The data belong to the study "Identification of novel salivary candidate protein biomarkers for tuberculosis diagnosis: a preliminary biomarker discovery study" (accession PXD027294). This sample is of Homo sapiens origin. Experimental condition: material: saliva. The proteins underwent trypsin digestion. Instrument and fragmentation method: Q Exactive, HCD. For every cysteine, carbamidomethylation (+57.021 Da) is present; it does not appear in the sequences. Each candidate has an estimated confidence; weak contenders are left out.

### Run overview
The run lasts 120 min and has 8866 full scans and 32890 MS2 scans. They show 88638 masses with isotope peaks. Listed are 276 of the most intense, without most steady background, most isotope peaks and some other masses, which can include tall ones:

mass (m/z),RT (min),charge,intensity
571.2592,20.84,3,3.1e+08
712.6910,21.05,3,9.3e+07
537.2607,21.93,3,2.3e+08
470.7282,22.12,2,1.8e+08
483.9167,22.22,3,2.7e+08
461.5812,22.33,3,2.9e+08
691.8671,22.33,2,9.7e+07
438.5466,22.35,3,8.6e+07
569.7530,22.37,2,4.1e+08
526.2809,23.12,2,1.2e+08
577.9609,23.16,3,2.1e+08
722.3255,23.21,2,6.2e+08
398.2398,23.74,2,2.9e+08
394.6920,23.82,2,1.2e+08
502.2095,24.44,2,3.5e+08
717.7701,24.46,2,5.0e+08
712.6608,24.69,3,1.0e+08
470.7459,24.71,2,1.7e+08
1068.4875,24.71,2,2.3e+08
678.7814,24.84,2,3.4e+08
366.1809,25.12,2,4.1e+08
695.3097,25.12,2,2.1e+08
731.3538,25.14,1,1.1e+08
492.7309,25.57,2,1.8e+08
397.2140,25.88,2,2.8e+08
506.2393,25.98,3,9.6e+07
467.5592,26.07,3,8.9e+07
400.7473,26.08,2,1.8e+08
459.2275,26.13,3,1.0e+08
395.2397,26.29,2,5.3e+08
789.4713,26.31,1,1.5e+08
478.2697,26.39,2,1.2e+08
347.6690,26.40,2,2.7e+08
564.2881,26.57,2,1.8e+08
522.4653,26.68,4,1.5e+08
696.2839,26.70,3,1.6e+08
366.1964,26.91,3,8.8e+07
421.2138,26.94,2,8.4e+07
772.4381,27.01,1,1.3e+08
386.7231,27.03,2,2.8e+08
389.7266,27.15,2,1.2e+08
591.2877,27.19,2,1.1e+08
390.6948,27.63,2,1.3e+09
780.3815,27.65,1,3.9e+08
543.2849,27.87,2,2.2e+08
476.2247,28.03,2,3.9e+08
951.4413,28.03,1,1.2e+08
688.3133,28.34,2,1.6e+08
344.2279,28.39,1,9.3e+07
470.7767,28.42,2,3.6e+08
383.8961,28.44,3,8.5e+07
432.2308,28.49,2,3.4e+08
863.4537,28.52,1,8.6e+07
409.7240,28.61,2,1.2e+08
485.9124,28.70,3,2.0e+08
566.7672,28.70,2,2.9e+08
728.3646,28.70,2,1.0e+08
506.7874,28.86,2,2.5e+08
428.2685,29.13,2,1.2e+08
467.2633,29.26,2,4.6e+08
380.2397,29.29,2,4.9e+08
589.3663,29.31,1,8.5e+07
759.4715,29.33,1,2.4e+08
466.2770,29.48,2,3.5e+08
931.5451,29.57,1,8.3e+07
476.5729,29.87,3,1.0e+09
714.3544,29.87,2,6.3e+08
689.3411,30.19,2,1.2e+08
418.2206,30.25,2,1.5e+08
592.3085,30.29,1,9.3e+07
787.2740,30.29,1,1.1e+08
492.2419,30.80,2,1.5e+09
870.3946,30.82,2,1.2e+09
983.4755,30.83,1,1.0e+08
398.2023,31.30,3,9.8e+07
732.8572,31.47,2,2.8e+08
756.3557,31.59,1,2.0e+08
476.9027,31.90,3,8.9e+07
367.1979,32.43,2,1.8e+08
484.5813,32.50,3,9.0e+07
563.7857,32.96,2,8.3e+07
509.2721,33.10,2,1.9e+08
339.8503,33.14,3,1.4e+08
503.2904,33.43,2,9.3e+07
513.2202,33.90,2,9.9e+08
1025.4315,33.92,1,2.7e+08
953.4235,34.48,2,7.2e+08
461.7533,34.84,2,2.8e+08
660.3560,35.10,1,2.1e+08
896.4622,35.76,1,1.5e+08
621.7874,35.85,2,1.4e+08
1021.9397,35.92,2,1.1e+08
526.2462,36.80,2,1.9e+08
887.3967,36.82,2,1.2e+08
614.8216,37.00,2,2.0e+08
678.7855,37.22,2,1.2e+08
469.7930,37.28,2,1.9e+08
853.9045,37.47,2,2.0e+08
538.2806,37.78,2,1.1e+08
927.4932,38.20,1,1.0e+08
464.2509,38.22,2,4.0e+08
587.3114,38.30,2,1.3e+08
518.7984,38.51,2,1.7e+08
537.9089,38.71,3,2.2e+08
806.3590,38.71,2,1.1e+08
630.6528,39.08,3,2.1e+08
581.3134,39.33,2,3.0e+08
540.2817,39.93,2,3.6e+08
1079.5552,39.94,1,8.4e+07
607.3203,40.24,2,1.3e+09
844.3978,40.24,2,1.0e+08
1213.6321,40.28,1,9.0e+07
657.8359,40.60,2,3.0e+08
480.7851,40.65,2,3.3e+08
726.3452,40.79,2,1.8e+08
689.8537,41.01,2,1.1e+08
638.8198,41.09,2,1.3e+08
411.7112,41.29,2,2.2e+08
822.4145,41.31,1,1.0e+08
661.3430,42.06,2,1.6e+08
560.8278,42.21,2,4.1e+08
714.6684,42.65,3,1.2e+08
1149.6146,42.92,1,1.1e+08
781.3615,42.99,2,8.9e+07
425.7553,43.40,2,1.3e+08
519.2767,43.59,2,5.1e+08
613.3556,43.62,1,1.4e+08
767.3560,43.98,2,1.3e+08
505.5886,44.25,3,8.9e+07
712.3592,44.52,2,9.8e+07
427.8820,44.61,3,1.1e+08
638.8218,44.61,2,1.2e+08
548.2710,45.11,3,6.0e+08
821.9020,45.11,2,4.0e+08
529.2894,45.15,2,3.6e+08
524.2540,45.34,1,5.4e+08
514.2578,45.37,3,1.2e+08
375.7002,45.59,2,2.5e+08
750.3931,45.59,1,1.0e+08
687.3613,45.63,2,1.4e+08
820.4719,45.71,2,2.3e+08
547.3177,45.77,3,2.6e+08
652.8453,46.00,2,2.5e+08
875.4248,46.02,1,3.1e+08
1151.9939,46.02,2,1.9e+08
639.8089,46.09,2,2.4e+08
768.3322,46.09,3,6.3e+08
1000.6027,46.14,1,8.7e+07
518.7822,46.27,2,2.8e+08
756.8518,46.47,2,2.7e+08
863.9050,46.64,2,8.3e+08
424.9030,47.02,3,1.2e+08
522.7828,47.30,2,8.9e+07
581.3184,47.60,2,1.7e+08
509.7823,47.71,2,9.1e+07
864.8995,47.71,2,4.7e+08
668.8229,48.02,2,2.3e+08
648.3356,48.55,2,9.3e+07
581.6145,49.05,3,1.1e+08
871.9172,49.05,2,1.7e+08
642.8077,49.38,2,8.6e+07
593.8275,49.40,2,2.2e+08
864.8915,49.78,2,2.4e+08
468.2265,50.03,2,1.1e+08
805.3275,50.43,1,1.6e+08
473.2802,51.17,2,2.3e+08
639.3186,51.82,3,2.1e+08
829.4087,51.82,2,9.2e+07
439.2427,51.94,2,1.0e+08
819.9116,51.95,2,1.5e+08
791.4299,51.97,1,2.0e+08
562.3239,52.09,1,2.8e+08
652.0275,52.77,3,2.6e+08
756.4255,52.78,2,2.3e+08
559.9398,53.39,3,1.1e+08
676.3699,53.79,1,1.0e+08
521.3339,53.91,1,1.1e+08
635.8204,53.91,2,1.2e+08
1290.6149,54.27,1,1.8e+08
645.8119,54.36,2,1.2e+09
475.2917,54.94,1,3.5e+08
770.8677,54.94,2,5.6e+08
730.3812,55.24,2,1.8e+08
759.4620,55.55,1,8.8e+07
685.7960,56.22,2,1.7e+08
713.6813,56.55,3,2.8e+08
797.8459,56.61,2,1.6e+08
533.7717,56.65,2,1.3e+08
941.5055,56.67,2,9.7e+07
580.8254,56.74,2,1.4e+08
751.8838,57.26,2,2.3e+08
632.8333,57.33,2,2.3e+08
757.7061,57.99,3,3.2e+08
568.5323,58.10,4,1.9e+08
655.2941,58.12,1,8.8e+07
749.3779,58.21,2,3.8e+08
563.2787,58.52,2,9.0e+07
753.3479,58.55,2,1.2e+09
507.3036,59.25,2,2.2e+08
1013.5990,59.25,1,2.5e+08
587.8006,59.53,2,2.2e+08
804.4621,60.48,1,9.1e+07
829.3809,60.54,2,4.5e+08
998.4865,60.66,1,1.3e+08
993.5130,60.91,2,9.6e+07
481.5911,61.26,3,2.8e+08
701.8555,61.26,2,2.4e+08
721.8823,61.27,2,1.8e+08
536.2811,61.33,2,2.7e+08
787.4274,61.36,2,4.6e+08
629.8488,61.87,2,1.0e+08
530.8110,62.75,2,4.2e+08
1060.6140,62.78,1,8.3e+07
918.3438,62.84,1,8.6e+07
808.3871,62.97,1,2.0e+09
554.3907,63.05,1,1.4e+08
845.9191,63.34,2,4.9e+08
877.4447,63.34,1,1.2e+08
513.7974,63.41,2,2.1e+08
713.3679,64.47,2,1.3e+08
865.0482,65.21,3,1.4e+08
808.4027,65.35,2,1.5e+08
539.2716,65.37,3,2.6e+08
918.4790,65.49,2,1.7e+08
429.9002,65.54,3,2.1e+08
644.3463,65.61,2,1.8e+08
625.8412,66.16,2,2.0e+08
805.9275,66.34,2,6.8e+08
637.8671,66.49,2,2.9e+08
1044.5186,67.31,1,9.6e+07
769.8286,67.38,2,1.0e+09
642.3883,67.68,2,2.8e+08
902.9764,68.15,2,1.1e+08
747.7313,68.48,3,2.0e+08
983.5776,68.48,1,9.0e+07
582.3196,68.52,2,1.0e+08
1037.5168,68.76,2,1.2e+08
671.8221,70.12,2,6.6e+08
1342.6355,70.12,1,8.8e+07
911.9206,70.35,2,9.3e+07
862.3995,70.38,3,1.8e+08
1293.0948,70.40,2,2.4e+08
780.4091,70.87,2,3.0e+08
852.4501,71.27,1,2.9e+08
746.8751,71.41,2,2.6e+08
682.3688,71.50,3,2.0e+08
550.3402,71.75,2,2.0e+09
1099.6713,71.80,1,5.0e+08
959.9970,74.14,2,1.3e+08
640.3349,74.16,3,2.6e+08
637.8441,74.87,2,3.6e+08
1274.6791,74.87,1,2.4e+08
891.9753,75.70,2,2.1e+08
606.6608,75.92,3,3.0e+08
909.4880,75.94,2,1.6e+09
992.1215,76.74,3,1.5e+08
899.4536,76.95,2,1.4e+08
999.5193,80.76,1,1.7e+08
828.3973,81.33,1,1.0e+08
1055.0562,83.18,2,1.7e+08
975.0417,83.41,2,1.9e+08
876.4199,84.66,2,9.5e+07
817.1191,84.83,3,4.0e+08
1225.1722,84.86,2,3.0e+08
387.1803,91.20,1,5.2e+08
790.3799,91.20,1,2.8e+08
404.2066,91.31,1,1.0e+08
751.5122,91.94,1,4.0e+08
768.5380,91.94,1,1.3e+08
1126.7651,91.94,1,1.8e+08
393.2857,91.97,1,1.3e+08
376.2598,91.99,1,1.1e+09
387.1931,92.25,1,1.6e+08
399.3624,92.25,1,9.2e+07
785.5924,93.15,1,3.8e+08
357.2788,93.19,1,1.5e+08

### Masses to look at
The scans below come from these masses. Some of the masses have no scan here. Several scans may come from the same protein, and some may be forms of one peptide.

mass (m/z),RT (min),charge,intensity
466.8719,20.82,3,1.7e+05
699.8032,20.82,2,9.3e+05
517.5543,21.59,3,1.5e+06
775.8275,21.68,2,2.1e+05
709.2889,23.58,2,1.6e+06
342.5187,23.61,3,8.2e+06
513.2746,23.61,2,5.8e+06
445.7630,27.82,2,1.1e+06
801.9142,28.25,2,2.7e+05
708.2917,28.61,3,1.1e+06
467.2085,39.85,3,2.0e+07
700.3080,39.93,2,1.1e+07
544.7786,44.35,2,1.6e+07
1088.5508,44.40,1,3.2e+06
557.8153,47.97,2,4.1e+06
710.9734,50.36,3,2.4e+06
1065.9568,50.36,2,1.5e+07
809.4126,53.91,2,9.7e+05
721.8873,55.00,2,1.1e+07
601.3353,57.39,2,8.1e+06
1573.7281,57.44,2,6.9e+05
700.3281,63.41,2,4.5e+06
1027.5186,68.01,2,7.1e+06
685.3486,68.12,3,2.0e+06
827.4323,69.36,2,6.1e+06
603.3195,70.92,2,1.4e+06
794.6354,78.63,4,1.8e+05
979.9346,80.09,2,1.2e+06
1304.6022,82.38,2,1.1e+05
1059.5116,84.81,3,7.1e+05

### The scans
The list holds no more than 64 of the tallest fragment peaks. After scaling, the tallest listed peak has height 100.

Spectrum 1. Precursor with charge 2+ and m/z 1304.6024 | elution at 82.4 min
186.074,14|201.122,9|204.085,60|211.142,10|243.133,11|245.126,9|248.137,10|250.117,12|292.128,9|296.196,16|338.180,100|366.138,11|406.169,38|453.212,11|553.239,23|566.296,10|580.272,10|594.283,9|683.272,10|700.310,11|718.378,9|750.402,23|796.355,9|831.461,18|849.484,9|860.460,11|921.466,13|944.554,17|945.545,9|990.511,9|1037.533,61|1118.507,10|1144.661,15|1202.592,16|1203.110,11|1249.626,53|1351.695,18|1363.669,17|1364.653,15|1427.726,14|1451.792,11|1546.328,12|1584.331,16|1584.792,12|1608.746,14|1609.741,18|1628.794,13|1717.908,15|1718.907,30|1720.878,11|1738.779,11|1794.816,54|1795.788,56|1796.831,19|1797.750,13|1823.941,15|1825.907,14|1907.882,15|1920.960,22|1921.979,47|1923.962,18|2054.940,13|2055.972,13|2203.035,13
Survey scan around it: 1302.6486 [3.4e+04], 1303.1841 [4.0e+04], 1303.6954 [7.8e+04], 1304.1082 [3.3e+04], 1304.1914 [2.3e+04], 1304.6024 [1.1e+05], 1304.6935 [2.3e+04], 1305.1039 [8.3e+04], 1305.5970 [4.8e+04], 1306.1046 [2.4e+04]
Fragment matches: 250.12: a2 | 292.13: internal YQ | 338.18: y2 | 406.17: b3 | 453.21: y3 | 553.24: b4 | 566.30: y4 | 683.27: b5-NH3 | 700.31: b5 | 750.40: y6 | 796.36: b6-NH3 | 831.46: y7-H2O | 849.48: y7 | 1037.53: y9 | 1249.63: y11 | 1364.65: y12 | 1609.74: y14 | 1738.78: y15 | 1795.79: y16 | 2055.97: y18 | 2203.04: y19
First choice: NYQFFIGENMN[Deamidated]PDGMVALLDYR (0.45); NYQFFIGEN[Deamidated]MNPDGMVALLDYR (0.25); NYQFFIGENMNPDGMVALLDYR as its M+1 isotope (0.25)
Source protein: Translationally-controlled tumor protein (TPT1, P13693)

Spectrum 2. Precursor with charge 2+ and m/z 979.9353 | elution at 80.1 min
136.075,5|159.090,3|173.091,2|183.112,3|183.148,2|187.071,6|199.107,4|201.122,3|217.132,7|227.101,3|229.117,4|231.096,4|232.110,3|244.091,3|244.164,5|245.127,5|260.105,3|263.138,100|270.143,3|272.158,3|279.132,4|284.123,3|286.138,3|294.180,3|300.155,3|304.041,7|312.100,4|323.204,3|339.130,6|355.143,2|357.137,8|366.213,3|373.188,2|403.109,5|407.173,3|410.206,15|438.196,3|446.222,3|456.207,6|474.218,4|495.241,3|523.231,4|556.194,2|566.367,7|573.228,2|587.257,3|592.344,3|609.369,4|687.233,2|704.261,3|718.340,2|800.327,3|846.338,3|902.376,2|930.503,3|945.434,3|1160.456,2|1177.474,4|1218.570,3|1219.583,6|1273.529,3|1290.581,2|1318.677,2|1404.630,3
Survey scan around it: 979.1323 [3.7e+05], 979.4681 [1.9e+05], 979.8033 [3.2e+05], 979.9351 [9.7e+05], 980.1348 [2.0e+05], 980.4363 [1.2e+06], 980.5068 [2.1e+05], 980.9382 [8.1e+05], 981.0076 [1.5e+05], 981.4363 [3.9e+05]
Fragment matches: 183.11: internal TV-H2O | 187.07: b2 | 201.12: internal TV | 232.11: internal CV-CO | 245.13: y2-H2O | 260.11: internal CV | 263.14: y2 | 300.16: internal GEL | 357.14: b4-H2O | 373.19: internal LCV | 407.17: internal CVF | 410.21: y3 | 446.22: a5 | 456.21: b5-H2O | 474.22: b5 | 1160.46: b13-NH3 | 1177.47: b13 | 1273.53: b14-NH3
First choice: ADSTVMGGNSAGELCVFPF (0.90)
Source protein: Matrix metalloproteinase-9 (MMP9, P14780)

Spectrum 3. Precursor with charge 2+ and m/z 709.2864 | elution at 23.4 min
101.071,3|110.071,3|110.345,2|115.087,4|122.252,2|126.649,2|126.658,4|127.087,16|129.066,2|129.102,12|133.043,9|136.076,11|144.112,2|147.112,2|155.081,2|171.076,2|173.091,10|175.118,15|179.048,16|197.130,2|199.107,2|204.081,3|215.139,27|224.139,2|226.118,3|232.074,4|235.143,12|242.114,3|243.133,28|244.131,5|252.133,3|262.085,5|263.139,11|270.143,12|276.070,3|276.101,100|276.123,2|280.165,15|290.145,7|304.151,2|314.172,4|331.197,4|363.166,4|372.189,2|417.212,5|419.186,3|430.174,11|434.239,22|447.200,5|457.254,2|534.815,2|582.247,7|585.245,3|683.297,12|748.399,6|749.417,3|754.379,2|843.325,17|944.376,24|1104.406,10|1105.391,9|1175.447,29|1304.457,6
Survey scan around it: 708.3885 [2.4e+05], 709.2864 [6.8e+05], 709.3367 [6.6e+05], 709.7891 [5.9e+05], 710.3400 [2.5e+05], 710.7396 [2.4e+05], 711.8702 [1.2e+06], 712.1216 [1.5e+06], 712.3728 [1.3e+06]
Fragment matches: 133.04: C(cam) immonium | 136.08: Y immonium | 175.12: y1 | 215.14: a2 | 243.13: b2 | 290.15: y2 | 314.17: b3 | 419.19: y3 | 582.25: y4 | 683.30: y5 | 843.33: y6 | 944.38: y7 | 1104.41: y8 | 1175.45: y9
First choice: LEACTCTYEDR (0.99)
Source protein: Mucin-5B (MUC5B, Q9HC84)

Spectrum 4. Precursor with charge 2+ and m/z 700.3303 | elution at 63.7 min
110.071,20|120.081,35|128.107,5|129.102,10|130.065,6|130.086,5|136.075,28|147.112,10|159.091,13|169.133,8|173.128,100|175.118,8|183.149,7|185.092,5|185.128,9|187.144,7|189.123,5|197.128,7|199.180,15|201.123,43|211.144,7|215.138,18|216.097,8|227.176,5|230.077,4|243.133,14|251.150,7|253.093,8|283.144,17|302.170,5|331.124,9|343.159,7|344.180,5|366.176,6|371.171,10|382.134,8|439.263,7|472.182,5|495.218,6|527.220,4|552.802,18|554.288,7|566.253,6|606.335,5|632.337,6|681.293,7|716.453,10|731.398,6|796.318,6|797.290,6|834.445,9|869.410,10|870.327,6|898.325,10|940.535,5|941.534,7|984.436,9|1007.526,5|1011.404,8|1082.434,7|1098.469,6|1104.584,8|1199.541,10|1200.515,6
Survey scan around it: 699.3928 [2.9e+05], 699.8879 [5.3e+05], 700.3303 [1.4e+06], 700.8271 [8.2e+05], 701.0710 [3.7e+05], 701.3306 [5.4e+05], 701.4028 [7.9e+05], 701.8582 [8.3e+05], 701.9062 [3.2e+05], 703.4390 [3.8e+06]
Fragment matches: 110.07: H immonium | 159.09: W immonium | 173.13: a2 | 189.12: y2 | 201.12: b2 | 302.17: b3 | 331.12: internal TND | 366.18: internal DHL | 382.13: internal EDH | 439.26: y4 | 495.22: internal EDHL | 554.29: y5 | 869.41: y7 | 984.44: y8 | 1199.54: y10
First choice: SLTNDWEDHLAV (0.99)
Source protein: Heat shock protein HSP 90-alpha (HSP90AA1, P07900) (or a close relative)

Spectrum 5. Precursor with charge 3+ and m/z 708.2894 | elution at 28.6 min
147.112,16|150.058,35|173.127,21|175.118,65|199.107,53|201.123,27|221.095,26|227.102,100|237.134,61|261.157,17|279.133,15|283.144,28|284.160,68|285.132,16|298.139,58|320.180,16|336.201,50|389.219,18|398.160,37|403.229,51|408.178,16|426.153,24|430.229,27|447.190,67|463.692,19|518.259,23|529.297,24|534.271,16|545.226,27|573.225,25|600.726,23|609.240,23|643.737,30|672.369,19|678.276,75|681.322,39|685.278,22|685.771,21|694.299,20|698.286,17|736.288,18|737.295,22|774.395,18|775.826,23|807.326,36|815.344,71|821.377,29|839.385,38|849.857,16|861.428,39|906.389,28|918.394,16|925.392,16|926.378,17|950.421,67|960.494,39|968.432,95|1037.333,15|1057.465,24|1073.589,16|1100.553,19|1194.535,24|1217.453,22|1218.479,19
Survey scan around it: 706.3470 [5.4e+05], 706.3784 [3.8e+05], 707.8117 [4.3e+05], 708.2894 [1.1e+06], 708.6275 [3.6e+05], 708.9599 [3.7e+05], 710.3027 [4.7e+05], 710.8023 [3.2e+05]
Fragment matches: 175.12: y1 | 398.16: a4 | 403.23: y3 | 408.18: y6 2+ | 426.15: b4 | 463.69: y7-NH3 2+ | 518.26: y4 | 545.23: a5 | 573.23: b5 | 600.73: y9-NH3 2+ | 609.24: y9 2+ | 678.28: y5 | 685.28: y11-H2O 2+ | 685.77: y11-NH3 2+ | 694.30: y11 2+ | 736.29: b6 | 775.83: y12 2+ | 807.33: b7 | 815.34: y6 | 906.39: b8 | 925.39: y7-H2O | 926.38: y7-NH3 | 1057.47: y8
First choice: AGCHFYAVCNQHCDIDR (0.90)
Source protein: Mucin-5B (MUC5B, Q9HC84)

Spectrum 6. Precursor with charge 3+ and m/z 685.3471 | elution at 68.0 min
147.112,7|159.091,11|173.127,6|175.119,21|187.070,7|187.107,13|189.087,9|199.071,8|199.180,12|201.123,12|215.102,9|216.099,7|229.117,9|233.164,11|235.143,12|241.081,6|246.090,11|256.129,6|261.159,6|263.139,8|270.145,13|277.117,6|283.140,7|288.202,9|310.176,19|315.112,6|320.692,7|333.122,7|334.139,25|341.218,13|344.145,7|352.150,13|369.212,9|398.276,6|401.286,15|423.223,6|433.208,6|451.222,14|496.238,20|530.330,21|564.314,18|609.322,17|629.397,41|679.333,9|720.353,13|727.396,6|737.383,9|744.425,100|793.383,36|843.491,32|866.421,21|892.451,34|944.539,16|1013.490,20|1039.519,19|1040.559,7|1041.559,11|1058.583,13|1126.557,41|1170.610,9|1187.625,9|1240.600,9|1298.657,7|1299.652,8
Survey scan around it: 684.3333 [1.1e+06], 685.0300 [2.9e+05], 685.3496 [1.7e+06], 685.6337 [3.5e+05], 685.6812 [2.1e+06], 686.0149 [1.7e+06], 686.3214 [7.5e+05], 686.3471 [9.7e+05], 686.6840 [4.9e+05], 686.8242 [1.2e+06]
Fragment matches: 173.13: internal VT-CO | 175.12: y1 | 187.11: internal SV | 189.09: b2 | 201.12: internal VT | 215.10: internal VD | 216.10: internal NT | 229.12: internal VE | 235.14: internal YV-CO | 263.14: internal YV | 288.20: y2 | 334.14: b3-H2O | 344.15: internal DVE | 352.15: b3 | 401.29: y3 | 423.22: a4 | 433.21: b4-H2O | 451.22: b4 | 530.33: y4 | 629.40: y5 | 720.35: b7-H2O | 727.40: y6-NH3 | 744.43: y6 | 843.49: y7 | 944.54: y8 | 1041.56: y9-NH3 | 1058.58: y9 | 1187.63: y10 | 1298.66: y11-H2O | 1299.65: y11-NH3
First choice: TSYVTSVEENTVDVEILR (0.99)
Source protein: Desmocollin-2 (DSC2, Q02487)

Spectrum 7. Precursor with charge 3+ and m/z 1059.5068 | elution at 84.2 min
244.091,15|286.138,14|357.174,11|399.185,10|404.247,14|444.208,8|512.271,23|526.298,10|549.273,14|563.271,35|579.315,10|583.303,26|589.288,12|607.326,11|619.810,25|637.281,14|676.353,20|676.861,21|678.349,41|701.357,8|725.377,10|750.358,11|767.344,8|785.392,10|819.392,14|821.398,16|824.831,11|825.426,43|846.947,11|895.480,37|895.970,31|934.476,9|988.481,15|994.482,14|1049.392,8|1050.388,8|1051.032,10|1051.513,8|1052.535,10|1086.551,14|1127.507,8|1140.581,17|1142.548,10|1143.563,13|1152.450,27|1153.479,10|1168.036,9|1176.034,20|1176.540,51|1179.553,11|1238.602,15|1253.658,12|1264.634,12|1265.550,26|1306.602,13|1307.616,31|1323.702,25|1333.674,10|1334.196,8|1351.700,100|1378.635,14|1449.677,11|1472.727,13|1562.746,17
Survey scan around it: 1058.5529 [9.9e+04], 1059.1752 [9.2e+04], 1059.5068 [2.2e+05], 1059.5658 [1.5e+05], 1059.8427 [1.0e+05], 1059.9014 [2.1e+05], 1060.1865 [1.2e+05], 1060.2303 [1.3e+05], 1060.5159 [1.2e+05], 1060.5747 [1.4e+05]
Fragment matches: 286.14: b3 | 404.25: y4 | 607.33: b6 | 678.35: b7 | 825.43: b8 | 1127.51: y21 2+ | 1176.03: y22 2+ | 1176.54: y22 2+ M+1 | 1306.60: y11-H2O | 1307.62: y11-H2O M+1
First choice: DGLLAHAFPPGPGIQGDAHFDDDELWSLGK as its M+1 isotope (0.35); DGLLAHAFPPGPGIQ[Deamidated]GDAHFDDDELWSLGK (0.10)
Deamidation and a 13C precursor both add about 1 Da.
Source protein: Matrix metalloproteinase-9 (MMP9, P14780), if the peptide is right

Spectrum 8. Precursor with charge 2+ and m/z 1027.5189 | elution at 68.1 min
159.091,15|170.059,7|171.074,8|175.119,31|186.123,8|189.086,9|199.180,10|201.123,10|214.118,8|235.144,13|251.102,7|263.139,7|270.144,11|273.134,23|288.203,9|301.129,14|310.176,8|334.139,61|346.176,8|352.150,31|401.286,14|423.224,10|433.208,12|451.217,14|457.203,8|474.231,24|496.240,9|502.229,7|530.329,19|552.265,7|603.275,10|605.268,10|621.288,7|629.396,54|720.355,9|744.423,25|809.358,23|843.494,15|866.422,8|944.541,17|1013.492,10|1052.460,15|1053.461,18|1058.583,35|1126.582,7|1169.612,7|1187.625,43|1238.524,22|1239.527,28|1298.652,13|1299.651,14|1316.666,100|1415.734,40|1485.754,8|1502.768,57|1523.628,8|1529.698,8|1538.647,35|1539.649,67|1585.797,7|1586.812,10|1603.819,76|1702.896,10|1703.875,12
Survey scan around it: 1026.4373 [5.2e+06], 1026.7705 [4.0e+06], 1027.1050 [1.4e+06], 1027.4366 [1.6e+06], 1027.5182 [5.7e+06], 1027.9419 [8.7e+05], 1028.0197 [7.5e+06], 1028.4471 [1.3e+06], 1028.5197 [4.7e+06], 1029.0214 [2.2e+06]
Same neutral mass as scan 6, in a different charge state and at about the same time. Shared peaks include scan 6's y3, y4, y5, y6, y7, y8, y9 and y10.
Fragment matches: 171.07: b2-H2O | 175.12: y1 | 189.09: b2 | 201.12: internal VT | 235.14: internal YV-CO | 251.10: internal SY | 263.14: internal YV | 288.20: y2 | 334.14: b3-H2O | 352.15: b3 | 401.29: y3 | 423.22: a4 | 433.21: b4-H2O | 451.22: b4 | 530.33: y4 | 552.27: b5 | 621.29: b6-H2O | 629.40: y5 | 720.36: b7-H2O | 744.42: y6 | 843.49: y7 | 944.54: y8 | 1058.58: y9 | 1169.61: y10-H2O | 1187.63: y10 | 1298.65: y11-H2O | 1299.65: y11-NH3 | 1316.67: y11 | 1415.73: y12 | 1485.75: y13-NH3 | 1502.77: y13 | 1585.80: y14-H2O | 1586.81: y14-H2O M+1 | 1603.82: y14 | 1702.90: y15
First choice: TSYVTSVEENTVDVEILR (0.99)
Source protein: Desmocollin-2 (DSC2, Q02487)

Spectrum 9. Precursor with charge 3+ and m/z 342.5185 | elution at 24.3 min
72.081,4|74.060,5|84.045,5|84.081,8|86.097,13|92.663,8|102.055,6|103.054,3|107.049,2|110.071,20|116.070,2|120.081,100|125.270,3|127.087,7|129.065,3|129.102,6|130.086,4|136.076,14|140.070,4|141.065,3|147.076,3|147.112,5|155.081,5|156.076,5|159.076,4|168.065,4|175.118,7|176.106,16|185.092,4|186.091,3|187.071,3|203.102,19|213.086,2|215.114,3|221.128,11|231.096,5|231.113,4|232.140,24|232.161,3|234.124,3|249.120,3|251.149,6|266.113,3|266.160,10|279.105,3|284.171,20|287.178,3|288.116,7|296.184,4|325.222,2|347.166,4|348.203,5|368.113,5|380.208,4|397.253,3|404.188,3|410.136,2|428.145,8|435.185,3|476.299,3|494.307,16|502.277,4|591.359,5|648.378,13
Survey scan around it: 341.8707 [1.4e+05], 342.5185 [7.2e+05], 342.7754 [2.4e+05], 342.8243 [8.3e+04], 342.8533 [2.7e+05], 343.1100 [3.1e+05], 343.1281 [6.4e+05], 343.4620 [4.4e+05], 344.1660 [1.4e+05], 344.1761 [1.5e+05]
Fragment matches: 74.06: y1 2+ | 84.05: E-H2O immonium | 84.08: K-NH3 immonium | 86.10: L/I immonium | 102.06: E immonium | 110.07: H immonium | 120.08: F immonium | 127.09: internal GP-CO | 129.10: y1-H2O | 130.09: y1-NH3 | 147.11: y1 | 155.08: internal GP | 159.08: internal EG-CO | 187.07: internal EG | 203.10: internal TE-CO | 213.09: internal TE-H2O | 221.13: a2 | 231.10: internal TE | 231.11: b2-H2O | 249.12: b2 | 251.15: internal LH | 266.16: y2-H2O | 284.17: y2 | 288.12: internal TEG | 296.18: y5 2+ | 348.20: internal PLH | 380.21: y7-H2O 2+ | 397.25: y3 | 435.19: b4 | 476.30: y4-H2O | 494.31: y4 | 591.36: y5 | 648.38: y6
First choice: FTEGPPLHK (0.99)
Source protein: Matrix metalloproteinase-9 (MMP9, P14780)

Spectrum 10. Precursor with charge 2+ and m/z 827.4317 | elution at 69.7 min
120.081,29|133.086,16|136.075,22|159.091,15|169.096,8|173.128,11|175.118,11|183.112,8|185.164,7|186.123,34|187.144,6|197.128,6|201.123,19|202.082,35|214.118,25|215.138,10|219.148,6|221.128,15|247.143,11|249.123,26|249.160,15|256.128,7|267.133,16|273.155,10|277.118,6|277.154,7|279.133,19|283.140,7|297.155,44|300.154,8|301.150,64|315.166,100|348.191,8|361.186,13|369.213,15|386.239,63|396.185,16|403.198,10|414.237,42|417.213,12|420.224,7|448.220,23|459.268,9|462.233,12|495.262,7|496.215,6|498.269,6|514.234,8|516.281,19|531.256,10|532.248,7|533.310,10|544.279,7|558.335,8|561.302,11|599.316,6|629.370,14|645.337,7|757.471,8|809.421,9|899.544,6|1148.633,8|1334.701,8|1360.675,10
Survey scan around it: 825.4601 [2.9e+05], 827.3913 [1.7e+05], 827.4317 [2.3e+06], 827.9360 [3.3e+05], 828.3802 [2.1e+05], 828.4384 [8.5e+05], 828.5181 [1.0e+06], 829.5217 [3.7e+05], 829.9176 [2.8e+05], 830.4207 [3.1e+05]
Fragment matches: 136.08: Y immonium | 175.12: y1 | 459.27: y4 | 558.34: y5 | 629.37: y6 | 757.47: y7 | 1148.63: y10 | 1334.70: y12
First choice: [Carbamyl]-YLGEEYVKAVGNLR (0.20); YLGEEYVK[Carbamyl]AVGNLR (0.10)
Positional isomers that this scan does not fully resolve.
Source protein: Serotransferrin (TF, P02787), if the peptide is right

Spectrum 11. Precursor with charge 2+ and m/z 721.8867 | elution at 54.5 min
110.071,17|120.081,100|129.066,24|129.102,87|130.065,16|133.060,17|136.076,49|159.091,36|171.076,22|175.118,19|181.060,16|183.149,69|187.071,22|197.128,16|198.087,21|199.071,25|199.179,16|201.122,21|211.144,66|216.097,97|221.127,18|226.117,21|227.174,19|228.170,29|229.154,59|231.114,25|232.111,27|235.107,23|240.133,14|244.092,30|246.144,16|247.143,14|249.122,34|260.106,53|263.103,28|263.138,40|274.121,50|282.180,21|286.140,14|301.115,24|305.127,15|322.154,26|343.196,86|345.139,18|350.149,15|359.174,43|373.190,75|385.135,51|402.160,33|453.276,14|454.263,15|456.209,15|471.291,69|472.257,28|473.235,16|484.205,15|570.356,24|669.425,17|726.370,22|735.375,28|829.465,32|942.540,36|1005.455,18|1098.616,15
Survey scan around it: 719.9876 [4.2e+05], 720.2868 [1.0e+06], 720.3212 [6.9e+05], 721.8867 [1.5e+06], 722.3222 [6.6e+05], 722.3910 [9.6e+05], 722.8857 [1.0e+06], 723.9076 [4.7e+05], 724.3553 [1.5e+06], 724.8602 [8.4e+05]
Fragment matches: 133.06: y1 | 198.09: b2-H2O | 199.07: b2-NH3 | 216.10: b2 | 246.14: y2 | 286.14: internal EGV | 301.12: internal NEG | 343.20: y3 | 345.14: b3 | 359.17: internal CVV | 373.19: internal VLC | 385.14: b4-NH3 | 402.16: b4 | 454.26: y4-NH3 | 471.29: y4 | 472.26: internal VLCV | 484.21: b5-NH3 | 570.36: y5 | 669.43: y6 | 829.47: y7 | 942.54: y8
First choice: TNEGVLCVVKPLN (0.99)
Source protein: Desmocollin-2 (DSC2, Q02487) (or a close relative)

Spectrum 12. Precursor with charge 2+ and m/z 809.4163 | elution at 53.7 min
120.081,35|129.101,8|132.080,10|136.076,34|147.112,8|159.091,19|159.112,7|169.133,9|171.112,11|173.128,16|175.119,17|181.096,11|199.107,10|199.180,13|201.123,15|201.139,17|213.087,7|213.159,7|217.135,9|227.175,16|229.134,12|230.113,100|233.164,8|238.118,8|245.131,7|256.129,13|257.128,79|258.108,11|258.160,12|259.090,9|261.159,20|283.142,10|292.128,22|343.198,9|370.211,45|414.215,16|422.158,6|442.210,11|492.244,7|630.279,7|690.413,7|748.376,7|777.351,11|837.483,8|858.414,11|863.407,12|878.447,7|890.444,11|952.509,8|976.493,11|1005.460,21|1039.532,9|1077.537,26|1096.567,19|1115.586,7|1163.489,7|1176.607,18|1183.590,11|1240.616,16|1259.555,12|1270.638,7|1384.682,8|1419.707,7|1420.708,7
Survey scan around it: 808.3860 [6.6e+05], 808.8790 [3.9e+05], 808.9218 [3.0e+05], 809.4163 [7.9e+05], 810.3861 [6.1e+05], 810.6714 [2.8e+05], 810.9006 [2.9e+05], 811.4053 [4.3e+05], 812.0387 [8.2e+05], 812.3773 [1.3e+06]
Fragment matches: 129.10: y1-H2O | 147.11: y1 | 159.09: W immonium | 171.11: a2 | 181.10: b2-H2O | 199.11: b2 | 238.12: b3-H2O | 256.13: b3 | 414.22: a4 | 442.21: b4 | 748.38: y7 | 863.41: y8 | 976.49: y9 | 1077.54: y10 | 1176.61: y11 | 1419.71: y13 | 1420.71: y13 M+1
First choice: PTGWVTIDENTGSIK (0.90)
Source protein: Desmocollin-2 (DSC2, Q02487)

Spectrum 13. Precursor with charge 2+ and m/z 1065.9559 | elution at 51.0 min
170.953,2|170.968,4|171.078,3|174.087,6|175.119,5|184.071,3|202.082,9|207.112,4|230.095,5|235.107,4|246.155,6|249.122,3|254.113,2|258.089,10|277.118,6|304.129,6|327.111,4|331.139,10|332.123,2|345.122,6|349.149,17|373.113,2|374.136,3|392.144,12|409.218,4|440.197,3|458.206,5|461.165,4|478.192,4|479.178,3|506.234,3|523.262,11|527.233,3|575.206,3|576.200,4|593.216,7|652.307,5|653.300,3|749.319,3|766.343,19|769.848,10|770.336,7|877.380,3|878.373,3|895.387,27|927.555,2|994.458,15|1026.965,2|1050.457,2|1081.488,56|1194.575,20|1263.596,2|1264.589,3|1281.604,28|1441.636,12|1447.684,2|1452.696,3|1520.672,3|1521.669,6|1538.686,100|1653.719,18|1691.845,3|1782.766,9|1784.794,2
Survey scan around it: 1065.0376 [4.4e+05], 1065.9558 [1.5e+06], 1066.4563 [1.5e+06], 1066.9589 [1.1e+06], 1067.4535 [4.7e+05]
Fragment matches: 174.09: a2 | 175.12: y1 | 184.07: b2-H2O | 202.08: b2 | 207.11: internal SF-CO | 230.10: internal PC-CO | 235.11: internal SF | 246.16: y2 | 249.12: internal FE-CO | 258.09: internal PC | 277.12: internal FE | 327.11: internal PCS-H2O | 331.14: b3-H2O | 332.12: b3-NH3 | 345.12: internal PCS | 349.15: b3 | 374.14: internal FED-H2O | 392.14: internal FED | 409.22: y3 | 458.21: internal PCSL | 461.17: b4-NH3 | 478.19: b4 | 479.18: internal SFED | 506.23: y4-NH3 | 523.26: y4 | 575.21: b5-H2O | 593.22: b5 | 652.31: y5 | 749.32: y6-NH3 | 766.34: y6 | 769.85: y13 2+ | 877.38: y7-H2O | 895.39: y7 | 994.46: y8 | 1081.49: y9 | 1194.58: y10 | 1263.60: y11-H2O | 1264.59: y11-H2O M+1 | 1281.60: y11 | 1441.64: y12 | 1520.67: y13-H2O | 1521.67: y13-NH3 | 1538.69: y13 | 1653.72: y14 | 1782.77: y15
First choice: NSFEDPCSLSVENENYAR (0.99)
Source protein: Mucin-5B (MUC5B, Q9HC84)

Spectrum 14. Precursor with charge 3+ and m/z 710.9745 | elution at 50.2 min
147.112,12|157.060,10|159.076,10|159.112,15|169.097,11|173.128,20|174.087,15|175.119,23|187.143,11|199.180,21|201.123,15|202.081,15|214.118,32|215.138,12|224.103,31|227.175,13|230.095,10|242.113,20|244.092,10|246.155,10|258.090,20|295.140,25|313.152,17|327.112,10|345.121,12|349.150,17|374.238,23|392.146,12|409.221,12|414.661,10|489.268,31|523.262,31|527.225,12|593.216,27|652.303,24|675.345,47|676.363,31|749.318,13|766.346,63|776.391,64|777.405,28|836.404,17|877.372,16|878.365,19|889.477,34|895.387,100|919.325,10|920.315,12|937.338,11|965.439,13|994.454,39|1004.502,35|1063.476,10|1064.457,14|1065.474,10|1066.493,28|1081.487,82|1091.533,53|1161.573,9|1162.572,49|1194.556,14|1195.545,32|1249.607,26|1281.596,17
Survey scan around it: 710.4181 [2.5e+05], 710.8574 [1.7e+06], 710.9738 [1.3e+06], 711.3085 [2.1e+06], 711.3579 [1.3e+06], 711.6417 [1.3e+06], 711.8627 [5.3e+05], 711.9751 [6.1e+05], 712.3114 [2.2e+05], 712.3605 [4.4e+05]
The same neutral mass as scan 13, in a different charge state. Recurring here: scan 13's y3, y4, y5, y6, y7, y8, y9 and y11.
Fragment matches: 174.09: a2 | 175.12: y1 | 202.08: b2 | 246.16: y2 | 327.11: internal PCS-H2O | 345.12: internal PCS | 349.15: b3 | 392.15: internal FED | 409.22: y3 | 523.26: y4 | 593.22: b5 | 652.30: y5 | 749.32: y6-NH3 | 766.35: y6 | 877.37: y7-H2O | 878.37: y7-NH3 | 895.39: y7 | 919.33: b8-H2O | 920.32: b8-NH3 | 937.34: b8 | 994.45: y8 | 1063.48: y9-H2O | 1064.46: y9-NH3 | 1081.49: y9 | 1281.60: y11
First choice: NSFEDPCSLSVENENYAR (0.99)
Source protein: Mucin-5B (MUC5B, Q9HC84)

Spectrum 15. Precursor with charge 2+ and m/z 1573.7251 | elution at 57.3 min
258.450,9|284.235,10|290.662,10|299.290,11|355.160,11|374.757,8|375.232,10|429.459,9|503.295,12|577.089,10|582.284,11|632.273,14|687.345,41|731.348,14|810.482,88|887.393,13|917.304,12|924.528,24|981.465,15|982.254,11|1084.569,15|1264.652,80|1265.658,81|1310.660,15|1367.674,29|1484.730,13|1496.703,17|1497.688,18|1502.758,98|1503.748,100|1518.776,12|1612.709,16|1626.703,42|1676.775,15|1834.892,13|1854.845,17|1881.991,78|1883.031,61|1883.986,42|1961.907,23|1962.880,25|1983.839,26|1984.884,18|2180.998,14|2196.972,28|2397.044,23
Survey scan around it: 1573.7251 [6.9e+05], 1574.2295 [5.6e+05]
Fragment matches: 375.23: y3 | 503.30: y4 | 632.27: b7-H2O | 731.35: b8-H2O | 810.48: y7 | 924.53: y8 | 1084.57: y9 | 1310.66: y11 | 1367.67: y12 | 1496.70: y13 | 1854.85: y16 | 1983.84: y17 | 2196.97: y19
First choice: SAMSTATVTVNVEDQDEGPECNPPIQTVR as its M+1 isotope (0.90)
Source protein: Desmocollin-2 (DSC2, Q02487)

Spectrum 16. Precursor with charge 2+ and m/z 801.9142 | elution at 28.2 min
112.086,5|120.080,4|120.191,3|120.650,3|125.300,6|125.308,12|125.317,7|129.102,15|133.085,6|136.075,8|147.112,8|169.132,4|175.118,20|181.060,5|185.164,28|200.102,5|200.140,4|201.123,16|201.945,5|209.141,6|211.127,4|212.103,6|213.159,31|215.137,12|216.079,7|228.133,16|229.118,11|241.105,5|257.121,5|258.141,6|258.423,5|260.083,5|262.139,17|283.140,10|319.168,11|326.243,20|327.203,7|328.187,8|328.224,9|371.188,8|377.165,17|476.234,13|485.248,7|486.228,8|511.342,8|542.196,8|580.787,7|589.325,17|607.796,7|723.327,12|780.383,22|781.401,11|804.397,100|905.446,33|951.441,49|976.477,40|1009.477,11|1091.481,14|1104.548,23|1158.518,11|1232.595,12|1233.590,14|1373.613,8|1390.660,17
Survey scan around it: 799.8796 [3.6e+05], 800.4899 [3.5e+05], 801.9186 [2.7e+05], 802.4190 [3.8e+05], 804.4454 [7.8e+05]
Fragment matches: 112.09: R-NH3 immonium | 136.08: Y immonium | 175.12: y1 | 185.16: a2 | 213.16: b2 | 319.17: y3 | 486.23: internal PGPAY | 607.80: y12-H2O 2+ | 804.40: y8 | 905.45: y9 | 976.48: y10 | 1104.55: y11 | 1232.60: y12 | 1233.59: y12 M+1 | 1390.66: y14
First choice: VIGTQQATPGPAYSGR (0.99)
Source protein: Cell adhesion molecule CEACAM5 (CEACAM5, P06731) (or a close relative)

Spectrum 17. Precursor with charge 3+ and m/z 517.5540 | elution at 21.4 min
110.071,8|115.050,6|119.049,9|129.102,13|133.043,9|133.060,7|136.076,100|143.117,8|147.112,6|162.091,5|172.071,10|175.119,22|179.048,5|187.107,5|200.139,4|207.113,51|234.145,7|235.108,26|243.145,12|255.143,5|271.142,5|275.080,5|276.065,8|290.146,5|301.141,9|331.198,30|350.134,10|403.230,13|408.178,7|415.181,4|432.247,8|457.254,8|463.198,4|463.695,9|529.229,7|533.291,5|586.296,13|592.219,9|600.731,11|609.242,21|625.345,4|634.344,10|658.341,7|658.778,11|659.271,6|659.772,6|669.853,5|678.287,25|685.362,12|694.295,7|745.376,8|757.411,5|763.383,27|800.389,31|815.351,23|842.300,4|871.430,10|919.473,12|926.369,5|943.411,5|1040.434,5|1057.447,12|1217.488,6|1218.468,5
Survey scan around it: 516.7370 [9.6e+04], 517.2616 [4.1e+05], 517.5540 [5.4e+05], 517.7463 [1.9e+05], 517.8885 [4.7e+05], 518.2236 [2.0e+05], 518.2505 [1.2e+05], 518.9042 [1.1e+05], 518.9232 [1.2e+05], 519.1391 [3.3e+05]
Relative to scan 5, the neutral mass is about 572.21 Da lighter. Shared peaks include that scan's y1, y3, y5, y6, y6 2+, y8, y9 2+ and y11 2+.
Fragment matches: 110.07: H immonium | 133.04: C(cam) immonium | 136.08: Y immonium | 175.12: y1 | 207.11: a2 | 235.11: b2 | 275.08: internal CN | 276.07: internal CD | 290.15: y2 | 403.23: y3 | 408.18: y6 2+ | 463.20: y7-H2O 2+ | 463.70: y7-NH3 2+ | 529.23: y8 2+ | 600.73: y9-NH3 2+ | 609.24: y9 2+ | 658.78: y10 2+ | 678.29: y5 | 694.30: y11 2+ | 815.35: y6 | 926.37: y7-NH3 | 943.41: y7 | 1040.43: y8-NH3 | 1057.45: y8 | 1217.49: y9
First choice: YAVCNQHCDIDR (0.99)
Source protein: Mucin-5B (MUC5B, Q9HC84)

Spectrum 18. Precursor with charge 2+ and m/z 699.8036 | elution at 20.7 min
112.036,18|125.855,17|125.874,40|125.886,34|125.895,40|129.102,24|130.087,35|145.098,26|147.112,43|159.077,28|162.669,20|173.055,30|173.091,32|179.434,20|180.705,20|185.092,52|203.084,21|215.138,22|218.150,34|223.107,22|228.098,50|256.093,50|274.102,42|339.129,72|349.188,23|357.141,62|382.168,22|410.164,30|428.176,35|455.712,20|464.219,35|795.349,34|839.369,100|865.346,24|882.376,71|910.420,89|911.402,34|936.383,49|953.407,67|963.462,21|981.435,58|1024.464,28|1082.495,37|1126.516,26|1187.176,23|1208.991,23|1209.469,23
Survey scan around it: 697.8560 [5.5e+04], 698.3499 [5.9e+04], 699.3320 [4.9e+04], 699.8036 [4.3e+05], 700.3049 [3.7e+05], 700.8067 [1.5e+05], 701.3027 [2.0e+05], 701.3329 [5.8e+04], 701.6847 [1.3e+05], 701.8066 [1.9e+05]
Fragment matches: 129.10: y1-H2O | 130.09: y1-NH3 | 147.11: y1 | 173.06: b2 | 218.15: y2 | 256.09: b3-H2O | 274.10: b3 | 349.19: y3 | 357.14: b4-H2O | 428.18: b5-H2O | 464.22: y4 | 795.35: y6 | 865.35: y7-NH3 | 882.38: y7 | 936.38: y8-NH3 | 953.41: y8 | 1024.46: y9
First choice: DGTTAASCK[Carbamyl]DMAK (0.90)
Source protein: Mucin-5B (MUC5B, Q9HC84)

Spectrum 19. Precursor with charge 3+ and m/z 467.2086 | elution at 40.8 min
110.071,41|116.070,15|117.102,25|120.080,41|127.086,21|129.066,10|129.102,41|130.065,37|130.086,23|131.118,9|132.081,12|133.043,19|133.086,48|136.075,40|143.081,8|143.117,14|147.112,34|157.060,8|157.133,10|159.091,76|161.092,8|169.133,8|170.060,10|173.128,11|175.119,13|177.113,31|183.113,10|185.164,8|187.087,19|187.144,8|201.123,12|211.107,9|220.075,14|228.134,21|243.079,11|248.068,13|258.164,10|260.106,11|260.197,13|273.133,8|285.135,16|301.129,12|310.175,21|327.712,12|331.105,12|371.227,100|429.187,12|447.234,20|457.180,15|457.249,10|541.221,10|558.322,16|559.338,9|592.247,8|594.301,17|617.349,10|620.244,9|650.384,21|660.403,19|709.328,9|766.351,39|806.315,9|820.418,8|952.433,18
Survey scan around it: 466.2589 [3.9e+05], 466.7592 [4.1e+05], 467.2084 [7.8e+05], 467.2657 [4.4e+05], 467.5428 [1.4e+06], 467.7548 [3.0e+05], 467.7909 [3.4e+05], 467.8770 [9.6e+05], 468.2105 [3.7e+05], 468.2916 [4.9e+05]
Fragment matches: 110.07: H immonium | 120.08: F immonium | 129.10: y1-H2O | 130.09: y1-NH3 | 133.04: C(cam) immonium | 136.08: Y immonium | 147.11: y1 | 159.09: W immonium | 260.11: b2 | 310.18: y2 | 447.23: y3 | 457.18: internal GDFH | 594.30: y4 | 709.33: y5 | 766.35: y6 | 806.32: b7 | 952.43: y7
First choice: VCSTWGDFHYK (0.99)
Source protein: Mucin-5B (MUC5B, Q9HC84)

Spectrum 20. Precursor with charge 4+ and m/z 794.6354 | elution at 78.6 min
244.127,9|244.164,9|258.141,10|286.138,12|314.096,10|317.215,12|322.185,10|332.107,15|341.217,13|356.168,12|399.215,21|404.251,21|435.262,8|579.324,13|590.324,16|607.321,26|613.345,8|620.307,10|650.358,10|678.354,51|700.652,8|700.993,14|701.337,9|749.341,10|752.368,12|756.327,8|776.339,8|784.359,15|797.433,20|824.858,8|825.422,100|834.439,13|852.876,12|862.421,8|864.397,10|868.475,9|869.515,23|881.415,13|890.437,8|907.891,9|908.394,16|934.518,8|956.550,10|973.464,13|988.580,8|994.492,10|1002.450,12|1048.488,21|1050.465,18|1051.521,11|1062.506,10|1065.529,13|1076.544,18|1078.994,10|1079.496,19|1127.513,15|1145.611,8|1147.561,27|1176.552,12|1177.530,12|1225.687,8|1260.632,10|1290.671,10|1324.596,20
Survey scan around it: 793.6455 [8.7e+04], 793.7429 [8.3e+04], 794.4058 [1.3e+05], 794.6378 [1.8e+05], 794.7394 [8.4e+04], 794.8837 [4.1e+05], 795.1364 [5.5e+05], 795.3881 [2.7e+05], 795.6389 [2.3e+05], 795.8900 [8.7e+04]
Fragment matches: 258.14: a3 | 286.14: b3 | 317.22: y3 | 322.19: internal LAH | 356.17: internal HAF | 399.22: b4 | 404.25: y4 | 579.32: a6 | 590.32: y5 | 607.32: b6 | 650.36: a7 | 678.35: b7 | 700.65: y19 3+ | 700.99: y19 3+ M+1 | 784.36: y22 3+ | 825.42: b8 | 852.88: y15 2+ | 907.89: y16-H2O 2+ | 908.39: y16-NH3 2+ | 1048.49: b21-H2O 2+ | 1050.47: y19 2+ | 1062.51: y9 | 1076.54: b11 | 1078.99: y20 2+ | 1079.50: y20 2+ M+1 | 1127.51: y21 2+ | 1177.53: y10 | 1324.60: y11
First choice: DGLLAHAFPPGPGIQGDAHFDDDELWSLGK (0.99)
Source protein: Matrix metalloproteinase-9 (MMP9, P14780)

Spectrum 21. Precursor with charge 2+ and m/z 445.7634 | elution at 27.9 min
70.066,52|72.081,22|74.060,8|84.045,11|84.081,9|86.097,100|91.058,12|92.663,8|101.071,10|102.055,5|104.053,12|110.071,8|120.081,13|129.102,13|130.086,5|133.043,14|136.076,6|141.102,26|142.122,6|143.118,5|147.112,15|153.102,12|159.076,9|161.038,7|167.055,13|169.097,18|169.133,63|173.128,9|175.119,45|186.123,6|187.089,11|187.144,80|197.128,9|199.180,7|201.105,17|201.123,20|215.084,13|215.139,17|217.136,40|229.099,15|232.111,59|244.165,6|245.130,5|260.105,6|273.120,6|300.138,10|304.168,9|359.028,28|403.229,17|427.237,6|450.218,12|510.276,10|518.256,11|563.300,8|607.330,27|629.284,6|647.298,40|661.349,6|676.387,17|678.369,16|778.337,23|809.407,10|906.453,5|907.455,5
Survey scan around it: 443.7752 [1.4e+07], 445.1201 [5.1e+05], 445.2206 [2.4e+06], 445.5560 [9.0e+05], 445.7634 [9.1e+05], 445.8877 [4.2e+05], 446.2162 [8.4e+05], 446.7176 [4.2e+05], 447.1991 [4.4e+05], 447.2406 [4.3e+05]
Fragment matches: 74.06: a1 | 84.05: E-H2O immonium | 84.08: K-NH3 immonium | 86.10: L/I immonium | 102.06: E immonium | 129.10: y1-H2O | 130.09: y1-NH3 | 147.11: y1 | 187.14: a2 | 197.13: b2-H2O | 215.14: b2 | 450.22: y4 | 563.30: y5 | 676.39: y6
First choice: TILLSSEK (0.75)
Source protein: Desmocollin-2 (DSC2, Q02487), if the peptide is right

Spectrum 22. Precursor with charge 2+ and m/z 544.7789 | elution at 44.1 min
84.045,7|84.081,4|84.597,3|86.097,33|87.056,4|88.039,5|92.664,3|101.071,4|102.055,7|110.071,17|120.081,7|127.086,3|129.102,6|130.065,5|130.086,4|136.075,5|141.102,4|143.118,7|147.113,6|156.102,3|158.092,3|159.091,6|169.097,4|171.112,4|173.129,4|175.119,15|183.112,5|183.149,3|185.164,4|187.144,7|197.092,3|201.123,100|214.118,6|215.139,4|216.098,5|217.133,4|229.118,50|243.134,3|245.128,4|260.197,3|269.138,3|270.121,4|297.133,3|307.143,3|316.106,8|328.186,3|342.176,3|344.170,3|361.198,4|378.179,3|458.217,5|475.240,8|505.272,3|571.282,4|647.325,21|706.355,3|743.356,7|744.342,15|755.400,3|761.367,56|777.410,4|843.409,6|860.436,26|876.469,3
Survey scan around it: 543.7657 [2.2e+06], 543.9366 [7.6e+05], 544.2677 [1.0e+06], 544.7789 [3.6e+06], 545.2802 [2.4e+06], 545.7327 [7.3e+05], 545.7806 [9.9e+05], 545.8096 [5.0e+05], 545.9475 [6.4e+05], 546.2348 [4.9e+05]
Fragment matches: 86.10: L/I immonium | 87.06: N immonium | 88.04: a1 | 158.09: y1-NH3 | 159.09: W immonium | 175.12: y1 | 201.12: a2 | 214.12: internal VN | 216.10: internal NT | 229.12: b2 | 328.19: b3 | 344.17: y2-NH3 | 361.20: y2 | 458.22: y3-NH3 | 475.24: y3 | 647.33: y5 | 743.36: y6-H2O | 744.34: y6-NH3 | 761.37: y6 | 843.41: y7-NH3 | 860.44: y7
First choice: DLVNTANWR (0.99)
Source protein: Desmocollin-2 (DSC2, Q02487)

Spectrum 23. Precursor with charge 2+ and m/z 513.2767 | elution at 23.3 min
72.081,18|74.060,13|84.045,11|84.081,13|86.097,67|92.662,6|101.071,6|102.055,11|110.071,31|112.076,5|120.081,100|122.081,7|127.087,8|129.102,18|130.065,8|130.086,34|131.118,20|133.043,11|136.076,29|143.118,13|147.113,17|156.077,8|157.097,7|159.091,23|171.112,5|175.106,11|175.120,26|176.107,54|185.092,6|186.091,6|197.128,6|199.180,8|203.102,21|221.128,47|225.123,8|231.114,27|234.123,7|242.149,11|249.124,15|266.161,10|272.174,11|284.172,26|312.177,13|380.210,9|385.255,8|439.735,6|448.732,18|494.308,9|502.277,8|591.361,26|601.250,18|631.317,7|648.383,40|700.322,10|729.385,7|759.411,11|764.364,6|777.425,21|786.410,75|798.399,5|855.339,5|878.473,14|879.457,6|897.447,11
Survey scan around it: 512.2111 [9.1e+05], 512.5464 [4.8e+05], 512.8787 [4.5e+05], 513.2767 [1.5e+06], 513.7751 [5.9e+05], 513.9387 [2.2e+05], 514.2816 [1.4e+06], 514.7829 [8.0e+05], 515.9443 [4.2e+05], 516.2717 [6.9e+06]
Same neutral mass as scan 9, in a different charge state. The peaks in common include that scan's b2, y1, y2, y4, y5 and y6.
Fragment matches: 74.06: T immonium | 84.05: E-H2O immonium | 84.08: K-NH3 immonium | 86.10: L/I immonium | 102.06: E immonium | 110.07: H immonium | 120.08: F immonium | 129.10: y1-H2O | 130.09: y1-NH3 | 147.11: y1 | 221.13: a2 | 231.11: b2-H2O | 249.12: b2 | 266.16: y2-H2O | 284.17: y2 | 380.21: y7-H2O 2+ | 494.31: y4 | 591.36: y5 | 648.38: y6 | 759.41: y7-H2O | 777.43: y7 | 878.47: y8
First choice: FTEGPPLHK (0.99)
Source protein: Matrix metalloproteinase-9 (MMP9, P14780)

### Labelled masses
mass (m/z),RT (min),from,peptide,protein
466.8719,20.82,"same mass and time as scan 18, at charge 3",DGTTAASCK[Carbamyl]DMAK,MUC5B
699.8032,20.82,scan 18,DGTTAASCK[Carbamyl]DMAK,MUC5B
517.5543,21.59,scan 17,YAVCNQHCDIDR,MUC5B
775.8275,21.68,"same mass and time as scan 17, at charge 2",YAVCNQHCDIDR,MUC5B
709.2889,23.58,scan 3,LEACTCTYEDR,MUC5B
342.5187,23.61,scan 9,FTEGPPLHK,MMP9
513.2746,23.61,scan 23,FTEGPPLHK,MMP9
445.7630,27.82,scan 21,TILLSSEK (uncertain),"DSC2, if the peptide is right"
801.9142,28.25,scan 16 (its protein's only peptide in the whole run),VIGTQQATPGPAYSGR,CEACAM5 (or a close relative) (rests on one peptide)
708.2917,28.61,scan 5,AGCHFYAVCNQHCDIDR,MUC5B
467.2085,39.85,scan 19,VCSTWGDFHYK,MUC5B
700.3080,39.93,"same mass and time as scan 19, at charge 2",VCSTWGDFHYK,MUC5B
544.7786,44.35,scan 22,DLVNTANWR,DSC2
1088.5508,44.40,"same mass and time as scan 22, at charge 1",DLVNTANWR,DSC2
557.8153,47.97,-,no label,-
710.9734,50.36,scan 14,NSFEDPCSLSVENENYAR,MUC5B
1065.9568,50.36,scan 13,NSFEDPCSLSVENENYAR,MUC5B
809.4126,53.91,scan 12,PTGWVTIDENTGSIK,DSC2
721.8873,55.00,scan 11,TNEGVLCVVKPLN,DSC2 (or a close relative)
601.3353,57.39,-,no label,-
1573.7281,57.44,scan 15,SAMSTATVTVNVEDQDEGPECNPPIQTVR as its M+1 isotope,DSC2
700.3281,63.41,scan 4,SLTNDWEDHLAV,HSP90AA1 (or a close relative)
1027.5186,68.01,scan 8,TSYVTSVEENTVDVEILR,DSC2
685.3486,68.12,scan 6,TSYVTSVEENTVDVEILR,DSC2
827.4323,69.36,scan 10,[Carbamyl]-YLGEEYVKAVGNLR (only a guess),"TF, if the peptide is right"
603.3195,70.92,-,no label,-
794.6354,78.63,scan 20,DGLLAHAFPPGPGIQGDAHFDDDELWSLGK,MMP9
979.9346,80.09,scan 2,ADSTVMGGNSAGELCVFPF,MMP9
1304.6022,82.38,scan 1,NYQFFIGENMN[Deamidated]PDGMVALLDYR (modification uncertain),TPT1
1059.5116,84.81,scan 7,DGLLAHAFPPGPGIQGDAHFDDDELWSLGK as its M+1 isotope (only a guess),"MMP9, if the peptide is right"

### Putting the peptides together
- Scans 2, 9, 20 and 23: 3 peptides of Matrix metalloproteinase-9 (MMP9, P14780). These scans cover residues 185-214, 333-351 and 425-433 of its 707 residues. Scan 7 may belong here too.
- Scans 3, 5, 13, 14, 17, 18 and 19: 6 peptides of Mucin-5B (MUC5B, Q9HC84). These scans cover residues 76-86, 602-619, 1256-1266, 4965-4981 and 5236-5248 of its 5762 residues.
- Scans 6, 8, 11, 12, 15 and 22: 5 peptides of Desmocollin-2 (DSC2, Q02487). These scans cover residues 358-375, 382-390, 412-424, 451-479 and 514-528 of its 901 residues. 1 of the peptides could also come from a close relative. Scan 21 may belong here too.